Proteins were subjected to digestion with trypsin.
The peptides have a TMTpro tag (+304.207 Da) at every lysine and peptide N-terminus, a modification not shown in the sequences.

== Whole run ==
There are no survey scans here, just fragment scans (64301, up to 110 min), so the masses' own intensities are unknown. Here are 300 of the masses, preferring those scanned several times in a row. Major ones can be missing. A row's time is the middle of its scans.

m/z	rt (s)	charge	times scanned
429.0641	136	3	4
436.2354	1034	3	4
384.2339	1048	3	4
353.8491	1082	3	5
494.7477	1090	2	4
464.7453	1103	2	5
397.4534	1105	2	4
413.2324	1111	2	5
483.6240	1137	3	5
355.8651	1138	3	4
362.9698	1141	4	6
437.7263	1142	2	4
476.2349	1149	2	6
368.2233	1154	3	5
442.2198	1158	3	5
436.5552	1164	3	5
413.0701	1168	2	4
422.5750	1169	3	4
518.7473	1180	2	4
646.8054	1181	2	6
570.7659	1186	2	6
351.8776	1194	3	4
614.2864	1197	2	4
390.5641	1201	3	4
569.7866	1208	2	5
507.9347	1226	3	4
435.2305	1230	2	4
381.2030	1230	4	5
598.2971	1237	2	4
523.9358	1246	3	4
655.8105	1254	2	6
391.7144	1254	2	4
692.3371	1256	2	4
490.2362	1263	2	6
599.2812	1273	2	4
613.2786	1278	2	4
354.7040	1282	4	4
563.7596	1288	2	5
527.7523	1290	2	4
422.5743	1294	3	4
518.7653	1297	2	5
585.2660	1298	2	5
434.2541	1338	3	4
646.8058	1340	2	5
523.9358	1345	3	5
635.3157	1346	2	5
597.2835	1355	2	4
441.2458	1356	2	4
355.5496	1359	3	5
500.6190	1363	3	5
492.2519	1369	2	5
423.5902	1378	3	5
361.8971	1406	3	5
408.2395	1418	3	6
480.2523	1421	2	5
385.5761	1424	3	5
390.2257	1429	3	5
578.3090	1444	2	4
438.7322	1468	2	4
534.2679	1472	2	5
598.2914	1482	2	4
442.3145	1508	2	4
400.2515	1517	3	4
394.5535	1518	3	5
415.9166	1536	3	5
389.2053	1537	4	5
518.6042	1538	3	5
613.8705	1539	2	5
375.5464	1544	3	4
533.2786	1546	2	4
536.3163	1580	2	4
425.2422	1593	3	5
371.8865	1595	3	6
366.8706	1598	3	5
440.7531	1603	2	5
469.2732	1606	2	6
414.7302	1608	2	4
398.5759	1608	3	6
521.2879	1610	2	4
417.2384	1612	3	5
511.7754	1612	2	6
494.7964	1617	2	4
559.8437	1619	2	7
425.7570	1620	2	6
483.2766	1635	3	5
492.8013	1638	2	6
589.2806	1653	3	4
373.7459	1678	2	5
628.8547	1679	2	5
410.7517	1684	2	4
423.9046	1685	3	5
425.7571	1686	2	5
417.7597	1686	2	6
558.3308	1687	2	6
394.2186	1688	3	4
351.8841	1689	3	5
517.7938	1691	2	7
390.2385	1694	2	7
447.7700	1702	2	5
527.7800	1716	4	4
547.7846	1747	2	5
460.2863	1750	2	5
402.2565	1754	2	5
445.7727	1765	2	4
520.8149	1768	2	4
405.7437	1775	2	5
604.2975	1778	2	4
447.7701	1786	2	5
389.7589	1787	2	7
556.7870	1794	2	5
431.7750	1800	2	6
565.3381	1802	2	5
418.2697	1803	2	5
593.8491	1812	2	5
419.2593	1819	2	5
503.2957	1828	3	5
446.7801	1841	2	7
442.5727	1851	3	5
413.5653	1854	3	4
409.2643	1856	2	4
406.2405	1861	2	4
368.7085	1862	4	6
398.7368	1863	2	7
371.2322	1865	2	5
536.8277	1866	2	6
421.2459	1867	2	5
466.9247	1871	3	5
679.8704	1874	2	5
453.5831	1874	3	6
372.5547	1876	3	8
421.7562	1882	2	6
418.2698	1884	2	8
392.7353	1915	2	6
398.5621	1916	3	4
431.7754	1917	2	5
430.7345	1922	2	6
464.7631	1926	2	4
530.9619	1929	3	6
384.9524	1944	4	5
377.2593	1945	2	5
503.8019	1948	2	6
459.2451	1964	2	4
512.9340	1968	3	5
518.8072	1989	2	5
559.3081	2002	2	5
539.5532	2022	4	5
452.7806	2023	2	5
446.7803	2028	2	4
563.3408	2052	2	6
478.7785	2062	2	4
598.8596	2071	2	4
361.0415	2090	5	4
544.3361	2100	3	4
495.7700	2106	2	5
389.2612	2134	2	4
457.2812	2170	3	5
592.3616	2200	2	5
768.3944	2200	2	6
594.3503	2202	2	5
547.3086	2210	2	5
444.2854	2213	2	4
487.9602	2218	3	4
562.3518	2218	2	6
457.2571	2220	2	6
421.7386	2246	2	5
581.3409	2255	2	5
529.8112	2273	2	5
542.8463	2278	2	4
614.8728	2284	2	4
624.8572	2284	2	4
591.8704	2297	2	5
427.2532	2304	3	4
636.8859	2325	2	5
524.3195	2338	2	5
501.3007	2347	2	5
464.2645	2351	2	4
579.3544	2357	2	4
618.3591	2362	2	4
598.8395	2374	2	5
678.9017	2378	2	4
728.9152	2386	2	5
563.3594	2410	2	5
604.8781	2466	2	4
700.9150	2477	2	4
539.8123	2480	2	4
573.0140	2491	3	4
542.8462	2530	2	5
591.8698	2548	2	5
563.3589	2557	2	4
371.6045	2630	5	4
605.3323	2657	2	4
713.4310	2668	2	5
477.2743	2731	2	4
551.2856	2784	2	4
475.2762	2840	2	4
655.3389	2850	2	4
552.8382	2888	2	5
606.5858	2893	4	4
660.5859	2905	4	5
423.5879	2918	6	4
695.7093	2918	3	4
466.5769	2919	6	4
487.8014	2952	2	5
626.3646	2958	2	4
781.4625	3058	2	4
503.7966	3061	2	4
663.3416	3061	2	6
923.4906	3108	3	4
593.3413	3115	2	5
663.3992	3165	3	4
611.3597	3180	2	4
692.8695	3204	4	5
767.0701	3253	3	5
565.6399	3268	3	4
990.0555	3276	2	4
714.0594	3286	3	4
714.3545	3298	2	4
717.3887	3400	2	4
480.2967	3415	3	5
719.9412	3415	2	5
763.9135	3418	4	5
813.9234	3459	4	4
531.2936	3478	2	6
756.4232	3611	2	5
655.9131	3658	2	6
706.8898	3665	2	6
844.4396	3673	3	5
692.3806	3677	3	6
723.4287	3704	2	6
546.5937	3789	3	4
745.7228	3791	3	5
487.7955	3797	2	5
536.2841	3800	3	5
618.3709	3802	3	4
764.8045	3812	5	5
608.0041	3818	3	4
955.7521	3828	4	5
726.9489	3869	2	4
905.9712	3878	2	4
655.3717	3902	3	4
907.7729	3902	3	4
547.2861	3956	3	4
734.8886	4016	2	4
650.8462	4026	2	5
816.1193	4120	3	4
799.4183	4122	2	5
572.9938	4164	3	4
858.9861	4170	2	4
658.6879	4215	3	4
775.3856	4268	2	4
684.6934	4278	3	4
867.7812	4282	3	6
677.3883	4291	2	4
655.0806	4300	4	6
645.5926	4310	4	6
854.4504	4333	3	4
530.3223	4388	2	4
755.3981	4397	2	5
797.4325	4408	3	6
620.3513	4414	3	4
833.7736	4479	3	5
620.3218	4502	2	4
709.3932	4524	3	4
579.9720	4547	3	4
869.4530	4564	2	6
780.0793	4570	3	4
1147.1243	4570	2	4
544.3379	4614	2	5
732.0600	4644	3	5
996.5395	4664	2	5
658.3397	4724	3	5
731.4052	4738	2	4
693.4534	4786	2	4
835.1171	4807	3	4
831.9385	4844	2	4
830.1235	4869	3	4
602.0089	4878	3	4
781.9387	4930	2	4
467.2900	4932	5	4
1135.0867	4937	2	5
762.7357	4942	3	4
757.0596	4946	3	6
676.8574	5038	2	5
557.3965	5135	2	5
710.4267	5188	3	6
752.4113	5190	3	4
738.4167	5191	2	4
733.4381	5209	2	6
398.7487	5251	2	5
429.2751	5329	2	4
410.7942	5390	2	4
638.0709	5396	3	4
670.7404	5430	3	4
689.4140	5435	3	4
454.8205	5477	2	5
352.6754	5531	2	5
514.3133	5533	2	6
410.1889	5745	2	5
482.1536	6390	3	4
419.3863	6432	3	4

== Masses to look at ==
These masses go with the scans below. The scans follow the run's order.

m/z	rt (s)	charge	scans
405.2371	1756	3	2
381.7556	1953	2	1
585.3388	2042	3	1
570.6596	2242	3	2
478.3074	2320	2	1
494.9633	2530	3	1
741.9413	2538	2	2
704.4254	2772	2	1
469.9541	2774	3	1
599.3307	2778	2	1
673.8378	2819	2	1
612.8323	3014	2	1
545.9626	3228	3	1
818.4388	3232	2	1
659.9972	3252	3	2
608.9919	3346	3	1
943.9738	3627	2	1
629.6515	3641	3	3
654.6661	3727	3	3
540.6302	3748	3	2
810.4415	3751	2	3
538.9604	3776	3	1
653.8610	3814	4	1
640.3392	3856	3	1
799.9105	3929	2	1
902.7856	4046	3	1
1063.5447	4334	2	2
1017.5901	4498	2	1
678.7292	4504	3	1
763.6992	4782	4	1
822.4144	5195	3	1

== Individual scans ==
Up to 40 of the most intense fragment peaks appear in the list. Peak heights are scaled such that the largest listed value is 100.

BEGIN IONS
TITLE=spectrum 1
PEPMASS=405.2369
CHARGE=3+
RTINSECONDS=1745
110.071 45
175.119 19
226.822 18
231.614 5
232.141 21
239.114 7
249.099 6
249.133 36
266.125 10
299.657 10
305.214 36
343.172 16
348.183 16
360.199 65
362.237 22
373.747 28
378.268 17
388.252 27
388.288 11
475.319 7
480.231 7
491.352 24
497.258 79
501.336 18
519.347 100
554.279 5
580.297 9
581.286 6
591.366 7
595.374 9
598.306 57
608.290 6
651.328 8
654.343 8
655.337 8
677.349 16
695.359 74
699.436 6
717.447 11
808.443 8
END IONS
Ranked matches: {"GEIIAGHGR": "low"}
What each peak is:
175.119 y1 +R
232.141 y2 +G
497.258 y5 +AGH
249.133 y5++
362.237 b1 +G
717.447 b4 +EII
480.231 y5-NH3
699.436 b4-H2O
266.125 internal AGH
110.071 imm(H)
305.214 intact tag

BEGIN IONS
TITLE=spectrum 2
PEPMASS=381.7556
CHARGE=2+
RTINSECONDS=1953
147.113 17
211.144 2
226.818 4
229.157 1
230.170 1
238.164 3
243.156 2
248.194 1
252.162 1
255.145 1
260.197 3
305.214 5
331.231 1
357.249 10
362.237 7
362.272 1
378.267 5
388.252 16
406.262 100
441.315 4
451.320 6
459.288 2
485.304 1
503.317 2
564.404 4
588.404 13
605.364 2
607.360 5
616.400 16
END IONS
Ranked matches: none found

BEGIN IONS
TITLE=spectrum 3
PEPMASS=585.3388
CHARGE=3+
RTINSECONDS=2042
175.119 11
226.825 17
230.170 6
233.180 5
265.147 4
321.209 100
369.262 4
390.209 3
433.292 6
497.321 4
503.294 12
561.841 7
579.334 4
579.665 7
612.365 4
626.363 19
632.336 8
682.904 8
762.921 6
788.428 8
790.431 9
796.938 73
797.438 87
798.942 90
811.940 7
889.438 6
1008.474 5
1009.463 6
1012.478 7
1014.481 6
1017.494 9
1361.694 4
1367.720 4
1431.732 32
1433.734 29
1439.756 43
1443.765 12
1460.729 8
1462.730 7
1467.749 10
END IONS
Ranked matches: {"KQQEELSQR": "very high"}
What each peak is:
175.119 y1 +R
390.209 y3 +SQ
503.294 y4 +L
632.336 y5 +E
889.438 y7 +QE
1017.494 y8 +Q
369.262 b1++ +K
433.292 b2++ +Q
497.321 b3++ +Q
561.841 b4++ +E
626.363 b5++ +E
682.904 b6++ +L
579.334 precursor-H2O+++
579.665 precursor-NH3+++

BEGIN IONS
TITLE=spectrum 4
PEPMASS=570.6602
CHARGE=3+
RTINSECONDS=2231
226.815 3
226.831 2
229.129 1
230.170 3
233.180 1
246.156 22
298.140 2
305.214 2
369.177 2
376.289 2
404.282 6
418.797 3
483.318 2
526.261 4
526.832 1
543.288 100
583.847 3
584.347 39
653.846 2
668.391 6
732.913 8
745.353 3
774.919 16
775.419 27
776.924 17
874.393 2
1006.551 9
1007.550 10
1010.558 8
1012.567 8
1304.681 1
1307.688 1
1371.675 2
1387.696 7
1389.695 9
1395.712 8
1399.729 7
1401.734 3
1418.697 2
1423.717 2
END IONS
Ranked matches: {"VKESDPAEAR": "very high"}
What each peak is:
246.156 y2 +AR
543.288 y5 +PAE
745.353 y7 +SD
874.393 y8 +E
653.846 y9++ +K
404.282 b1 +V
418.797 b2++ +K
483.318 b3++ +E
526.832 b4++ +S
584.347 b5++ +D
668.391 b7++ +PA
732.913 b8++ +E
229.129 y2-NH3
526.261 y5-NH3
376.289 a1
298.140 internal PAE
369.177 internal PAEA
305.214 intact tag

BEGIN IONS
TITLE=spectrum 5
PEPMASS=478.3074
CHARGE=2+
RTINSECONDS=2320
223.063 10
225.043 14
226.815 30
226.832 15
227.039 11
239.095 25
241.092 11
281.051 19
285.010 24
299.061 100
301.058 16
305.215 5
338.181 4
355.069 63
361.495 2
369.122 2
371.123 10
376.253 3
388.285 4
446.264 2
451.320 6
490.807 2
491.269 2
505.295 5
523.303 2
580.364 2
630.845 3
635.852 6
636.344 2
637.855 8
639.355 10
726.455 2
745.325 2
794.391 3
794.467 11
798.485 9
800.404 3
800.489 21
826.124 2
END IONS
Ranked matches: unidentified

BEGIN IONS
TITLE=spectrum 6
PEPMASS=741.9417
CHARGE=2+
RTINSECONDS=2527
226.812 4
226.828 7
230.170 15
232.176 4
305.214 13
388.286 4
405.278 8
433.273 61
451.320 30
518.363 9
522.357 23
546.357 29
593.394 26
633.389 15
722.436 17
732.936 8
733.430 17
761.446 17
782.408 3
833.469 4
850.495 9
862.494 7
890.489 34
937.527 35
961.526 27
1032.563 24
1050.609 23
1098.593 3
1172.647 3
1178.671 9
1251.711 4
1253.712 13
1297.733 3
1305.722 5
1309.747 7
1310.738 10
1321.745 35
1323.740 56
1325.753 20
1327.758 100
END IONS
Ranked matches: {"QISQEAAK": "very high"}
What each peak is:
451.320 y1 +K
522.357 y2 +A
593.394 y3 +A
722.436 y4 +E
850.495 y5 +Q
937.527 y6 +S
1050.609 y7 +I
433.273 b1 +Q
546.357 b2 +I
633.389 b3 +S
761.446 b4 +Q
890.489 b5 +E
961.526 b6 +A
1032.563 b7 +A
833.469 y5-NH3
405.278 a1
518.363 a2
862.494 a5
732.936 precursor-H2O++
733.430 precursor-NH3++
305.214 intact tag

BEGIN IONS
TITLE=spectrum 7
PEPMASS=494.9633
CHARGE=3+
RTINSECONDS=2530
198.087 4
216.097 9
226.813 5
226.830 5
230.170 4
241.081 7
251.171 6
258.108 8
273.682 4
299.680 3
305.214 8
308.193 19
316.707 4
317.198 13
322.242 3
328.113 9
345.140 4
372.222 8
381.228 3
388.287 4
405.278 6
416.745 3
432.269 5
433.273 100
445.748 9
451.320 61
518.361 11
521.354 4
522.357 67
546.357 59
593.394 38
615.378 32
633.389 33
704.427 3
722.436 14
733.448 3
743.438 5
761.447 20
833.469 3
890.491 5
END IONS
The same neutral mass as scan 6, at another charge and at about the same time. The peaks in common include scan 6's b2, b3, b4, b5, y1, y2, y3 and y4.
Ranked matches: {"QISQEAAK": "very high"}
What each peak is:
451.320 y1 +K
522.357 y2 +A
593.394 y3 +A
722.436 y4 +E
433.273 b1 +Q
546.357 b2 +I
633.389 b3 +S
761.447 b4 +Q
890.491 b5 +E
704.427 y4-H2O
833.469 y5-NH3
416.745 y5-H2O++
615.378 b3-H2O
743.438 b4-H2O
405.278 a1
518.361 a2
733.448 a4
198.087 internal SQ-H2O
216.097 internal SQ
258.108 internal QE
345.140 internal SQE
305.214 intact tag

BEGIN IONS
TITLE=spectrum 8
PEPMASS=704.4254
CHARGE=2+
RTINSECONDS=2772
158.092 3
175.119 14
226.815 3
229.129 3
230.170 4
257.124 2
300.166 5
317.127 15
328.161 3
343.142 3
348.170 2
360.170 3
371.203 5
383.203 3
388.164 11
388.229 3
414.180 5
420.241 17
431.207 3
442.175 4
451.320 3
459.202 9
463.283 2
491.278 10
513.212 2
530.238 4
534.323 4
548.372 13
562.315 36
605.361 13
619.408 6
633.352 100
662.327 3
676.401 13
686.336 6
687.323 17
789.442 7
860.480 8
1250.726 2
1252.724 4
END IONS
Ranked matches: {"DNAAIAPK": "high"}
What each peak is:
451.320 y1 +K
548.372 y2 +P
619.408 y3 +A
420.241 b1 +D
789.442 b5
860.480 b6 +A

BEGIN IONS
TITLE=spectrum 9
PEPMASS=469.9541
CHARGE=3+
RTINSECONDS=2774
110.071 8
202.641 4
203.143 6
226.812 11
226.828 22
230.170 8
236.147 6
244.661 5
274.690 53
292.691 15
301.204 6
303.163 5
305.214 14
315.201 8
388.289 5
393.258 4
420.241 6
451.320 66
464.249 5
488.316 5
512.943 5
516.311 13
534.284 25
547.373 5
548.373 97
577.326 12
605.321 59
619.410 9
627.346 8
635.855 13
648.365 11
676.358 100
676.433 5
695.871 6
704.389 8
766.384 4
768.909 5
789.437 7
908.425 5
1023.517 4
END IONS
Same neutral mass as scan 8, at another charge and at about the same time. Recurring here: that scan's b1, b5, y1, y2 and y3.
Ranked matches: {"DNAAIAPK": "very high"}
What each peak is:
451.320 y1 +K
548.373 y2 +P
274.690 y2++
619.410 y3 +A
420.241 b1 +D
534.284 b2 +N
605.321 b3 +A
676.358 b4 +A
789.437 b5 +I
577.326 a3
648.365 a4
305.214 intact tag

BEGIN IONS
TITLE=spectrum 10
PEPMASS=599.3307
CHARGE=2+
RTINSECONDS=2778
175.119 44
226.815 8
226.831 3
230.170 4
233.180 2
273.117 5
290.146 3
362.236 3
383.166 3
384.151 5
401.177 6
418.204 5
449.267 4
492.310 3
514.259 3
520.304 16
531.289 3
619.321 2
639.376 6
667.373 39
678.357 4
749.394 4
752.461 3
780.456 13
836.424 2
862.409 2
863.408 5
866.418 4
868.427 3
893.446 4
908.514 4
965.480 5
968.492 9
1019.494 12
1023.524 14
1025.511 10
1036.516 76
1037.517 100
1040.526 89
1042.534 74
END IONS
Ranked matches: {"GSAFIQDR": "very high"}
What each peak is:
175.119 y1 +R
290.146 y2 +D
418.204 y3 +Q
531.289 y4 +I
678.357 y5 +F
749.394 y6 +A
836.424 y7 +S
362.236 b1 +G
449.267 b2 +S
520.304 b3 +A
667.373 b4 +F
780.456 b5 +I
908.514 b6 +Q
273.117 y2-NH3
401.177 y3-NH3
514.259 y4-NH3
492.310 a3
639.376 a4
752.461 a5

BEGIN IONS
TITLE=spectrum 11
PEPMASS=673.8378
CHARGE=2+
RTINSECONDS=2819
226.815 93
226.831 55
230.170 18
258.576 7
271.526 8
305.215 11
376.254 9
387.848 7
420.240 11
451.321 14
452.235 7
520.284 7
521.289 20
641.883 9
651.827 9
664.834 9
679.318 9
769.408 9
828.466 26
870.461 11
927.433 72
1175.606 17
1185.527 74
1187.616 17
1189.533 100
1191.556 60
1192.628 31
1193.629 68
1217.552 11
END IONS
Ranked matches: {"DTFTTMNGR": "moderate"}
What each peak is:
679.318 y6
927.433 y8 +TF
420.240 b1 +D
521.289 b2 +T
769.408 b4 +FT
870.461 b5 +T
664.834 precursor-H2O++
305.215 intact tag

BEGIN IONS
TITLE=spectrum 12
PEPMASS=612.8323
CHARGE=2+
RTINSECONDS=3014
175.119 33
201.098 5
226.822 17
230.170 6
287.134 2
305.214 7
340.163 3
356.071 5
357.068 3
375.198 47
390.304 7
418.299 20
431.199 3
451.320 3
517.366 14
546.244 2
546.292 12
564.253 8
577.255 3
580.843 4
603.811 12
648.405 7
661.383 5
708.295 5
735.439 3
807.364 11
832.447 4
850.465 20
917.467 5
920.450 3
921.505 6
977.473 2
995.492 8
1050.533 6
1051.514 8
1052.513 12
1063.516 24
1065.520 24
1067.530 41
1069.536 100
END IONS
Ranked matches: {"IVMSDAER": "very high"}
What each peak is:
175.119 y1 +R
375.198 y3 +AE
577.255 y5 +SD
708.295 y6 +M
807.364 y7 +V
418.299 b1 +I
517.366 b2 +V
648.405 b3 +M
735.439 b4 +S
850.465 b5 +D
921.505 b6 +A
287.134 y2-NH3
832.447 b5-H2O
390.304 a1
305.214 intact tag

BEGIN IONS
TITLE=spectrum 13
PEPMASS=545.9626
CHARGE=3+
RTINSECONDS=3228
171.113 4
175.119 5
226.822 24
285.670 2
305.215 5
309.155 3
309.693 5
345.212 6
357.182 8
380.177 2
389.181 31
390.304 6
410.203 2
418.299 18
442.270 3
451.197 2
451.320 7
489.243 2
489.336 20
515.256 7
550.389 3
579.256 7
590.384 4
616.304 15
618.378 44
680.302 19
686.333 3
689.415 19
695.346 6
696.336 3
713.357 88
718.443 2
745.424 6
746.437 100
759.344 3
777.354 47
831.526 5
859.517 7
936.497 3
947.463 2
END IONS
Ranked matches: {"LAEAGIPTQM[Oxidation]ER": "very high"}
What each peak is:
175.119 y1 +R
451.197 y3 +M[Oxidation]E
579.256 y4 +Q
680.302 y5 +T
777.354 y6 +P
389.181 y6++
947.463 y8 +GI
418.299 b1 +L
489.336 b2 +A
618.378 b3 +E
689.415 b4 +A
746.437 b5 +G
859.517 b6 +I
515.256 y4-CH4SO
616.304 y5-CH4SO
713.357 y6-CH4SO
759.344 y6-H2O
357.182 y6-CH4SO++
380.177 y6-H2O++
390.304 a1
590.384 a3
718.443 a5
831.526 a6
171.113 internal GI
305.215 intact tag

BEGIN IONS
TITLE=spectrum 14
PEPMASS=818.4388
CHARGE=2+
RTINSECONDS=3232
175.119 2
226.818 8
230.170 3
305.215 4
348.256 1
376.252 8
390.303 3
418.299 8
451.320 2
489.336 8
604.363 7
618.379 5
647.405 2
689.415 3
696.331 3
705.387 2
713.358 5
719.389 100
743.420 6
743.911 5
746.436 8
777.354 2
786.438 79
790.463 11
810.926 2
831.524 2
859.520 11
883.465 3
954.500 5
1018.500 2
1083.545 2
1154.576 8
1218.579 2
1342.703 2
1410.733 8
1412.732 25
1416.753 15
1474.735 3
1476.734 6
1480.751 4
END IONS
The same neutral mass as scan 13, in a different charge state and at about the same time. Shared peaks include that scan's b1, b2, b3, b4, b5, b6, y1 and y6.
Ranked matches: {"LAEAGIPTQM[Oxidation]ER": "high"}
What each peak is:
175.119 y1 +R
777.354 y6
1018.500 y9 +AGI
1218.579 y11 +AE
418.299 b1 +L
489.336 b2 +A
618.379 b3 +E
689.415 b4 +A
746.436 b5 +G
859.520 b6 +I
713.358 y6-CH4SO
883.465 y8-CH4SO
954.500 y9-CH4SO
1083.545 y10-CH4SO
1154.576 y11-CH4SO
390.303 a1
831.524 a6
786.438 precursor-CH4SO++
305.215 intact tag

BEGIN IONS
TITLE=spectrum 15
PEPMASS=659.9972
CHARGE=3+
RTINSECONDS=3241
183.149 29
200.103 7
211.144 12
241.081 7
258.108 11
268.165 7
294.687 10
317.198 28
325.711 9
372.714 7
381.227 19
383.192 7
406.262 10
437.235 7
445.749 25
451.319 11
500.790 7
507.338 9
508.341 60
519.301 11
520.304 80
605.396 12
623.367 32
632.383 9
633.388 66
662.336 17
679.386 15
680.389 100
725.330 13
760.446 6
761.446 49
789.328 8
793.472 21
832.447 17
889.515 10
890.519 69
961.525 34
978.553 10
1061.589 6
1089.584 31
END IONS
Ranked matches: {"NQDLGPFISHEM[Oxidation]NR": "low"}
What each peak is:
789.328 y6
662.336 b3 +NQD
832.447 b5 +LG
725.330 y6-CH4SO

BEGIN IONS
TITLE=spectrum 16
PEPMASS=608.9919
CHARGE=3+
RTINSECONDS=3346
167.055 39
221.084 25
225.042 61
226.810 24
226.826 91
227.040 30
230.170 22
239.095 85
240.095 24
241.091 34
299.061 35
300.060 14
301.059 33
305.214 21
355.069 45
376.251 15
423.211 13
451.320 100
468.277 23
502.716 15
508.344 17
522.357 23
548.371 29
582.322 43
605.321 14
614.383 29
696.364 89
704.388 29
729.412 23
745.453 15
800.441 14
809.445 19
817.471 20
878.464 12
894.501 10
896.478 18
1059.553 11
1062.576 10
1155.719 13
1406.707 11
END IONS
Ranked matches: {"YNNLSEADYK": "very high"}
What each peak is:
451.320 y1 +K
614.383 y2 +Y
729.412 y3 +D
800.441 y4 +A
468.277 b1 +Y
582.322 b2 +N
696.364 b3 +N
809.445 b4 +L
896.478 b5 +S
878.464 b5-H2O
305.214 intact tag

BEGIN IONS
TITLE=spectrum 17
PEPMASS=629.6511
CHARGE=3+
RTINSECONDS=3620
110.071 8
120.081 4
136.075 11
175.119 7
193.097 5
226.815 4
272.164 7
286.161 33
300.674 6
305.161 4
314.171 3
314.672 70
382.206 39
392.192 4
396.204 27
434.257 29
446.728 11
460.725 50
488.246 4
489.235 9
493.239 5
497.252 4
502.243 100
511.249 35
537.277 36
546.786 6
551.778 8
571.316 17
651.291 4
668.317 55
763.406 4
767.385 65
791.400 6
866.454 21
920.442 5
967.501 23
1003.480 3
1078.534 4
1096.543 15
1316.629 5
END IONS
Ranked matches: {"EHGYETVVMGASFR": "very high"}
What each peak is:
175.119 y1 +R
537.277 y5
668.317 y6 +M
767.385 y7 +V
866.454 y8 +V
967.501 y9 +T
1096.543 y10 +E
1316.629 y12 +GY
434.257 b1 +E
571.316 b2 +H
286.161 b2++
314.672 b3++ +G
791.400 b4 +Y
396.204 b4++
920.442 b5 +E
460.725 b5++
511.249 b6++ +T
305.161 y2-NH3
392.192 y3-NH3
651.291 y6-NH3
1078.534 y10-H2O
1003.480 b6-H2O
502.243 b6-H2O++
551.778 b7-H2O++
763.406 a4
110.071 imm(H)
120.081 imm(F)
136.075 imm(Y)

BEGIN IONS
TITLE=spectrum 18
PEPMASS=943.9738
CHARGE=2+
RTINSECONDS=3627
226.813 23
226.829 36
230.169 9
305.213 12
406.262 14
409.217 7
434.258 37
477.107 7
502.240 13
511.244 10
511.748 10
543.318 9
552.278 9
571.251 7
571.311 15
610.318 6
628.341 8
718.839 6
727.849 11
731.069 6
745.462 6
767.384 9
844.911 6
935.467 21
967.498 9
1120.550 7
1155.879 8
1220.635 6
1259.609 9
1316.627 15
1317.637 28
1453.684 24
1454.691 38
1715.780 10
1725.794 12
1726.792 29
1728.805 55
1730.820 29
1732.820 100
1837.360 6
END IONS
Same neutral mass as scan 17, at another charge and at about the same time. The peaks in common include scan 17's b1, b2, y7, y9 and y12.
Ranked matches: {"EHGYETVVMGASFR": "very high"}
What each peak is:
409.217 y3 +SFR
767.384 y7
967.498 y9 +TV
1259.609 y11 +YE
1316.627 y12 +G
1453.684 y13 +H
434.258 b1 +E
571.311 b2 +H
628.341 b3 +G
1120.550 b7
610.318 b8++ +V
718.839 y13-NH3++
406.262 a1
543.318 a2
935.467 precursor-NH3++
305.213 intact tag
1454.691 y13 isotope

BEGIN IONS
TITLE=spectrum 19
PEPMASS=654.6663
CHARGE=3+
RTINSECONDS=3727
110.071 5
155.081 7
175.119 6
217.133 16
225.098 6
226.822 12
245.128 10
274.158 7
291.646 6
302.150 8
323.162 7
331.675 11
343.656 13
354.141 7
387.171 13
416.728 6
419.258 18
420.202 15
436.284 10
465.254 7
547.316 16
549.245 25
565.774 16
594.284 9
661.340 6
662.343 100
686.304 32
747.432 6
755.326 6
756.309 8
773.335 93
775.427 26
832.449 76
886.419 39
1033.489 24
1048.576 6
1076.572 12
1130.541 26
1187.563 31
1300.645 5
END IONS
Ranked matches: {"NQDLGPFISHEMNR": "very high"}
What each peak is:
175.119 y1 +R
420.202 y3 +MN
549.245 y4 +E
686.304 y5 +H
343.656 y5++
773.335 y6 +S
387.171 y6++
886.419 y7 +I
1033.489 y8 +F
1130.541 y9 +P
565.774 y9++
1187.563 y10 +G
594.284 y10++
1300.645 y11 +L
419.258 b1 +N
547.316 b2 +Q
662.343 b3 +D
775.427 b4 +L
832.449 b5 +G
1076.572 b7 +PF
755.326 y6-H2O
756.309 y6-NH3
747.432 a4
1048.576 a7
155.081 internal GP
217.133 internal PF-CO
225.098 internal SH
245.128 internal PF
302.150 internal GPF
354.141 internal SHE
110.071 imm(H)

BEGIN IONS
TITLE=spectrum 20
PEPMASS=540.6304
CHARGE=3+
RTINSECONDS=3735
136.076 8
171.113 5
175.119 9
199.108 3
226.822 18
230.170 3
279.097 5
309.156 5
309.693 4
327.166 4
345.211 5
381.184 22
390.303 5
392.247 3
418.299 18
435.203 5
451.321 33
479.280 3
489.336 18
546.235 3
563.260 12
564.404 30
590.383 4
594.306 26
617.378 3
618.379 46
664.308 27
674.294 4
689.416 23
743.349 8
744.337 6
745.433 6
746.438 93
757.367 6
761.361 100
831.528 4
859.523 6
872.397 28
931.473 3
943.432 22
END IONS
Relative to scan 14, this peptide measures about 15.99 Da lighter. Shared peaks include scan 14's b1, b2, b3, b4, b5, b6 and y1. Shifted by that mass: scan 14's y6 to 761.361.
Ranked matches: {"LAEAGIPTQMER": "very high"}
What each peak is:
175.119 y1 +R
435.203 y3 +ME
563.260 y4 +Q
664.308 y5 +T
761.361 y6 +P
381.184 y6++
931.473 y8 +GI
418.299 b1 +L
489.336 b2 +A
618.379 b3 +E
689.416 b4 +A
746.438 b5 +G
859.523 b6 +I
546.235 y4-NH3
743.349 y6-H2O
744.337 y6-NH3
390.303 a1
590.383 a3
831.528 a6
171.113 internal GI
199.108 internal PT
309.156 internal PTQ-H2O
327.166 internal PTQ

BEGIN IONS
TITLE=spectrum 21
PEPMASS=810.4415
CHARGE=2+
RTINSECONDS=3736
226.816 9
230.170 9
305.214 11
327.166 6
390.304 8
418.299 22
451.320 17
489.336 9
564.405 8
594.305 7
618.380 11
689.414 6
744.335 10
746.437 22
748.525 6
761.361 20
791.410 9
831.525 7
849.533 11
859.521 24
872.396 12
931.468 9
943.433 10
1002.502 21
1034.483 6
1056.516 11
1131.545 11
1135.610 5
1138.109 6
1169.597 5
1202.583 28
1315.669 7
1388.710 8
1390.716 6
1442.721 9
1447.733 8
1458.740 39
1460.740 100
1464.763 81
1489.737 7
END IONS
The same neutral mass as scan 20, in a different charge state and at about the same time. Recurring here: that scan's b1, b2, b3, b4, b5, b6, y6 and y8.
Ranked matches: {"LAEAGIPTQMER": "very high"}
What each peak is:
761.361 y6
931.468 y8 +GI
1002.502 y9 +A
1131.545 y10 +E
1202.583 y11 +A
418.299 b1 +L
489.336 b2 +A
618.380 b3 +E
689.414 b4 +A
746.437 b5 +G
859.521 b6 +I
744.335 y6-NH3
390.304 a1
831.525 a6
327.166 internal PTQ
305.214 intact tag

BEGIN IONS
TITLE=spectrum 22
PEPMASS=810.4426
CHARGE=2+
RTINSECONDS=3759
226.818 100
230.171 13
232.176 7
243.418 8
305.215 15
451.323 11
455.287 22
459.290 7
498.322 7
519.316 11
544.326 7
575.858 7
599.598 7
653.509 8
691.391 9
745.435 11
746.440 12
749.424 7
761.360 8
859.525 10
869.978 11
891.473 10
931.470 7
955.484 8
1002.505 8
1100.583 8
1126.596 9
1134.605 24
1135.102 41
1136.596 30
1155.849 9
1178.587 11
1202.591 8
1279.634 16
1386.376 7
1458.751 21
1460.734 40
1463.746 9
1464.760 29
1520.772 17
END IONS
The same neutral mass as scan 20, at another charge and at about the same time. The peaks in common include scan 20's b5, b6, y6 and y8.
Ranked matches: {"LAEAGIPTQMER": "high"}
What each peak is:
761.360 y6
931.470 y8 +GI
1002.505 y9 +A
1202.591 y11 +AE
746.440 b5
859.525 b6 +I
305.215 intact tag

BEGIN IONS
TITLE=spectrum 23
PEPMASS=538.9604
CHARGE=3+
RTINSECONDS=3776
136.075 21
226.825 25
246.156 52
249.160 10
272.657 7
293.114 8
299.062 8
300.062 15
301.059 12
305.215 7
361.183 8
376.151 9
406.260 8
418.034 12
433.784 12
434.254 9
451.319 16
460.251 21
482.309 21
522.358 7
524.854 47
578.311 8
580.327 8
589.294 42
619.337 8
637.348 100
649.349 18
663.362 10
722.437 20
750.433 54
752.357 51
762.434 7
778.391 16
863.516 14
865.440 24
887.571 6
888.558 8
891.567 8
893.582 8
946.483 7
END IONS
Ranked matches: {"TSSGILYEVDAR": "very high"}
What each peak is:
246.156 y2 +AR
361.183 y3 +D
460.251 y4 +V
589.294 y5 +E
752.357 y6 +Y
865.440 y7 +L
406.260 b1 +T
580.327 b3 +SS
637.348 b4 +G
750.433 b5 +I
863.516 b6 +L
619.337 b4-H2O
722.437 a5
293.114 internal YE
136.075 imm(Y)
305.215 intact tag

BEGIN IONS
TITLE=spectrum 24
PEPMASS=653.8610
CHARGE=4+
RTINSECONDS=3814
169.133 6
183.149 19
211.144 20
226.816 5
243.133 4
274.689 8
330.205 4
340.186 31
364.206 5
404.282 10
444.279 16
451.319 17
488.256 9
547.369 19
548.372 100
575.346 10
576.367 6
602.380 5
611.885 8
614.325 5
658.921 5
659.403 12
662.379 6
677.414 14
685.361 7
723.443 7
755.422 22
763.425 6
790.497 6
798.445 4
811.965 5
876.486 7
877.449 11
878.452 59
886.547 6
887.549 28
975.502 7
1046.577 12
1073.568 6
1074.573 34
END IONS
Ranked matches: {"AM[Oxidation]DQYNTVM[Oxidation]KLEPK": "moderate"}
What each peak is:
451.319 y1 +K
548.372 y2 +P
274.689 y2++
677.414 y3 +E
790.497 y4 +L
659.403 y3-H2O
330.205 y3-H2O++
340.186 internal LEP

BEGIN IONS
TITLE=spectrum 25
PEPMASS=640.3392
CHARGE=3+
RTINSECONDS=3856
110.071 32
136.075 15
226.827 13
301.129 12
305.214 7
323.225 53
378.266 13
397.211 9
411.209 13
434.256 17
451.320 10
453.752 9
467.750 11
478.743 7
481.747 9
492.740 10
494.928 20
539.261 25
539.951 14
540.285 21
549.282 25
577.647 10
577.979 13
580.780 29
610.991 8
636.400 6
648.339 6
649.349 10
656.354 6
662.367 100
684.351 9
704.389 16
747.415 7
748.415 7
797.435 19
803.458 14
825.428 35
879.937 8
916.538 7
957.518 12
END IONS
Ranked matches: not identified

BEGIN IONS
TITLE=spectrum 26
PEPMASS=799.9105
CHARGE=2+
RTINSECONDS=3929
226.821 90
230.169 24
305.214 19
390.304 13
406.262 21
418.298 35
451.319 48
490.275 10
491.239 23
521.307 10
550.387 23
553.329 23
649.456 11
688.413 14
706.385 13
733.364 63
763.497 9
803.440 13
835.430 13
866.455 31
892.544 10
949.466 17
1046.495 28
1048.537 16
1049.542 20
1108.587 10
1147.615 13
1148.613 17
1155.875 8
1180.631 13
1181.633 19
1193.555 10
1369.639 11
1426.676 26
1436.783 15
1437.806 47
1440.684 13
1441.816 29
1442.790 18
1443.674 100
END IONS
Ranked matches: {"TFPTDIEMANR": "high"}
What each peak is:
491.239 y4
733.364 y6 +IE
1046.495 y9 +PTD
1193.555 y10 +F
406.262 b1 +T
553.329 b2 +F
866.455 b5 +PTD
1108.587 b7 +IE
305.214 intact tag

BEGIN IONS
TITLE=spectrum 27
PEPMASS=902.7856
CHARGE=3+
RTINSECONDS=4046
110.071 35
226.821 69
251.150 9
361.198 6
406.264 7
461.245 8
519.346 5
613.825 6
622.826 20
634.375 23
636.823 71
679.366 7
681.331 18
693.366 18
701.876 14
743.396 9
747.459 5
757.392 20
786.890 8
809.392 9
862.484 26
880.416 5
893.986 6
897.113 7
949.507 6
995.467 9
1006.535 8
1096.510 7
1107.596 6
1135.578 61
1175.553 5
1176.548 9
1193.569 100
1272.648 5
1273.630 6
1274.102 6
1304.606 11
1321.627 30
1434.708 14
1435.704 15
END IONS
Ranked matches: {"TIDLDSGEHLQPTWQGYGQTR": "very high"}
What each peak is:
461.245 y4
681.331 y6 +GY
809.392 y7 +Q
995.467 y8 +W
1096.510 y9 +T
1193.569 y10 +P
1321.627 y11 +Q
1434.708 y12 +L
406.264 b1 +T
519.346 b2 +I
634.375 b3 +D
747.459 b4 +L
862.484 b5 +D
949.507 b6 +S
1006.535 b7 +G
1135.578 b8 +E
1272.648 b9 +H
636.823 b9++
693.366 b10++ +L
757.392 b11++ +Q
1175.553 y10-H2O
1176.548 y10-NH3
1304.606 y11-NH3
897.113 precursor-NH3+++
251.150 internal HL
110.071 imm(H)
1435.704 y12 isotope

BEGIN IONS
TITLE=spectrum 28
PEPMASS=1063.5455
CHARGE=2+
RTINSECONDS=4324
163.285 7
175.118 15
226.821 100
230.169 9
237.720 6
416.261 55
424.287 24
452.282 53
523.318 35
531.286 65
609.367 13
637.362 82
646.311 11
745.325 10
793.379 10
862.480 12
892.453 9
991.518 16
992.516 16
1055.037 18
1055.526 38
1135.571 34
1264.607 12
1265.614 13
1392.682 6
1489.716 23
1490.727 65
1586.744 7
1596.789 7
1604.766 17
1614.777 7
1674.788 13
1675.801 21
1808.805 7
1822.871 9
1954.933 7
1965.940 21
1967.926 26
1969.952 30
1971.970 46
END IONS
Ranked matches: {"FANPQEGSVVFDDQIR": "very high"}
What each peak is:
175.118 y1 +R
416.261 y3 +QI
531.286 y4 +D
646.311 y5 +D
793.379 y6 +F
892.453 y7 +V
1264.607 y11
1392.682 y12 +Q
1489.716 y13 +P
1674.788 y15 +AN
452.282 b1 +F
523.318 b2 +A
637.362 b3 +N
862.480 b5 +PQ
991.518 b6 +E
1135.571 b8 +GS
1586.744 y14-NH3
424.287 a1
609.367 a3
1055.037 precursor-NH3++
992.516 b6 isotope
1265.614 y11 isotope
1675.801 y15 isotope

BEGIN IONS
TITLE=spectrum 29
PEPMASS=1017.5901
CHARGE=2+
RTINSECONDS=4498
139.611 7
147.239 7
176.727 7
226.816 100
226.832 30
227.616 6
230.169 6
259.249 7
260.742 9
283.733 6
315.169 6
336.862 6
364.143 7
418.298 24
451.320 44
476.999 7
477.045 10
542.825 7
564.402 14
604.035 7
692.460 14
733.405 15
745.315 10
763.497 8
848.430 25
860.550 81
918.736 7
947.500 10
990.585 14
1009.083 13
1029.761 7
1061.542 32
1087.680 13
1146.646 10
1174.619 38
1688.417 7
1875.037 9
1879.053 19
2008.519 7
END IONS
Ranked matches: {"LAEDDVNLPAQLK": "very high"}
What each peak is:
451.320 y1 +K
564.402 y2 +L
692.460 y3 +Q
763.497 y4 +A
860.550 y5 +P
1087.680 y7 +NL
418.298 b1 +L
733.405 b4 +AED
848.430 b5 +D
947.500 b6 +V
1061.542 b7 +N
1174.619 b8 +L
1009.083 precursor-NH3++

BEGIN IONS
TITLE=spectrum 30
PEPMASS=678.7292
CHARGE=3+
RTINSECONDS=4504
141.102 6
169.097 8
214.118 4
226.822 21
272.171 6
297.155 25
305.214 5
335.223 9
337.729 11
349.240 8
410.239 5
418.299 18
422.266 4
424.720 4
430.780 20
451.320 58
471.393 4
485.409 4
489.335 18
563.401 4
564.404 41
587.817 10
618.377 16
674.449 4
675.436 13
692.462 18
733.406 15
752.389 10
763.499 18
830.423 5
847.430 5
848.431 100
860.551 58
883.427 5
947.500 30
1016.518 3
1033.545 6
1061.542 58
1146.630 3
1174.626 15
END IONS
Same neutral mass as scan 29, at another charge and at about the same time. The peaks in common include scan 29's b6, b7, b8, y1, y2, y3, y4 and y5.
Ranked matches: {"LAEDDVNLPAQLK": "very high"}
What each peak is:
451.320 y1 +K
564.404 y2 +L
692.462 y3 +Q
763.499 y4 +A
860.551 y5 +P
430.780 y5++
418.299 b1 +L
489.335 b2 +A
618.377 b3 +E
733.406 b4 +D
848.431 b5 +D
947.500 b6 +V
1061.542 b7 +N
1174.626 b8 +L
674.449 y3-H2O
675.436 y3-NH3
422.266 y5-NH3++
830.423 b5-H2O
1033.545 a7
1146.630 a8
141.102 internal PA-CO
169.097 internal PA
214.118 internal VN
297.155 internal PAQ
410.239 internal LPAQ
305.214 intact tag

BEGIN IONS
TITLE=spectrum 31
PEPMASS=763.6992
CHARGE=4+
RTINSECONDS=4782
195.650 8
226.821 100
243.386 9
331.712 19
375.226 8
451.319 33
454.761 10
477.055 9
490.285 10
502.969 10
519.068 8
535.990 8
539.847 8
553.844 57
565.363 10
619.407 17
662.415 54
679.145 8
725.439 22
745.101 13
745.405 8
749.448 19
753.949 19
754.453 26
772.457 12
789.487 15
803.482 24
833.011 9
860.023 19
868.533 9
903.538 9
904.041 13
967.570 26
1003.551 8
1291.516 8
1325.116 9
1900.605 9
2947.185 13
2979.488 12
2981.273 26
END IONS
Ranked matches: {"GQPSKPFVGVLSAGINAASPNK": "very high"}
What each peak is:
451.319 y1 +K
565.363 y2 +N
662.415 y3 +P
331.712 y3++
749.448 y4 +S
375.226 y4++
553.844 b5++
725.439 b8++ +PFV
753.949 b9++ +G
803.482 b10++ +V
860.023 b11++ +L
903.538 b12++ +S
967.570 b14++ +AG
754.453 b9++ isotope
904.041 b12++ isotope

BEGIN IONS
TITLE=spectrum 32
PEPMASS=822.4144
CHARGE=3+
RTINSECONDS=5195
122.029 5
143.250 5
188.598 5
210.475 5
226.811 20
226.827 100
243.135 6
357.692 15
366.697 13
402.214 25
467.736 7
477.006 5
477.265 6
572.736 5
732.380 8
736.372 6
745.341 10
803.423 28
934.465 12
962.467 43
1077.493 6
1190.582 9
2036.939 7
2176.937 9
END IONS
Ranked matches: {"GDPSAAMLEVLDPEQNATFR": "high"}
What each peak is:
736.372 y6
962.467 y8 +PE
1077.493 y9 +D
1190.582 y10 +L
477.265 b2 +GD
732.380 b5 +PSA
803.423 b6 +A
934.465 b7 +M

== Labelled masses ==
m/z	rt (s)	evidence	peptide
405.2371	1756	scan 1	GEIIAGHGR (only a guess)
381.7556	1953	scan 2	no label
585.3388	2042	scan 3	KQQEELSQR
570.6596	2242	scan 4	VKESDPAEAR
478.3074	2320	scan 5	no label
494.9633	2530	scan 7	QISQEAAK
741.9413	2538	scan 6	QISQEAAK
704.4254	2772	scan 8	DNAAIAPK
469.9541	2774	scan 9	DNAAIAPK
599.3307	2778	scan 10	GSAFIQDR
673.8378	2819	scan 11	DTFTTMNGR (uncertain)
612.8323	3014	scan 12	IVMSDAER
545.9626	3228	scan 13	LAEAGIPTQM[Oxidation]ER
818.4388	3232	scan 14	LAEAGIPTQM[Oxidation]ER
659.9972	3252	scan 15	NQDLGPFISHEM[Oxidation]NR (uncertain)
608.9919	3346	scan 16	YNNLSEADYK
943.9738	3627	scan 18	EHGYETVVMGASFR
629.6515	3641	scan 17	EHGYETVVMGASFR
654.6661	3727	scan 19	NQDLGPFISHEMNR
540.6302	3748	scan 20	LAEAGIPTQMER
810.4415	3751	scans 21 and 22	LAEAGIPTQMER
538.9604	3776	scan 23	TSSGILYEVDAR
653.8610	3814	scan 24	AM[Oxidation]DQYNTVM[Oxidation]KLEPK (uncertain)
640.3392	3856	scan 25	no label
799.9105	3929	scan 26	TFPTDIEMANR
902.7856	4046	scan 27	TIDLDSGEHLQPTWQGYGQTR
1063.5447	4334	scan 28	FANPQEGSVVFDDQIR
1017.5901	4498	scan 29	LAEDDVNLPAQLK
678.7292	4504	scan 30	LAEDDVNLPAQLK
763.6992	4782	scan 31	GQPSKPFVGVLSAGINAASPNK
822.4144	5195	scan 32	GDPSAAMLEVLDPEQNATFR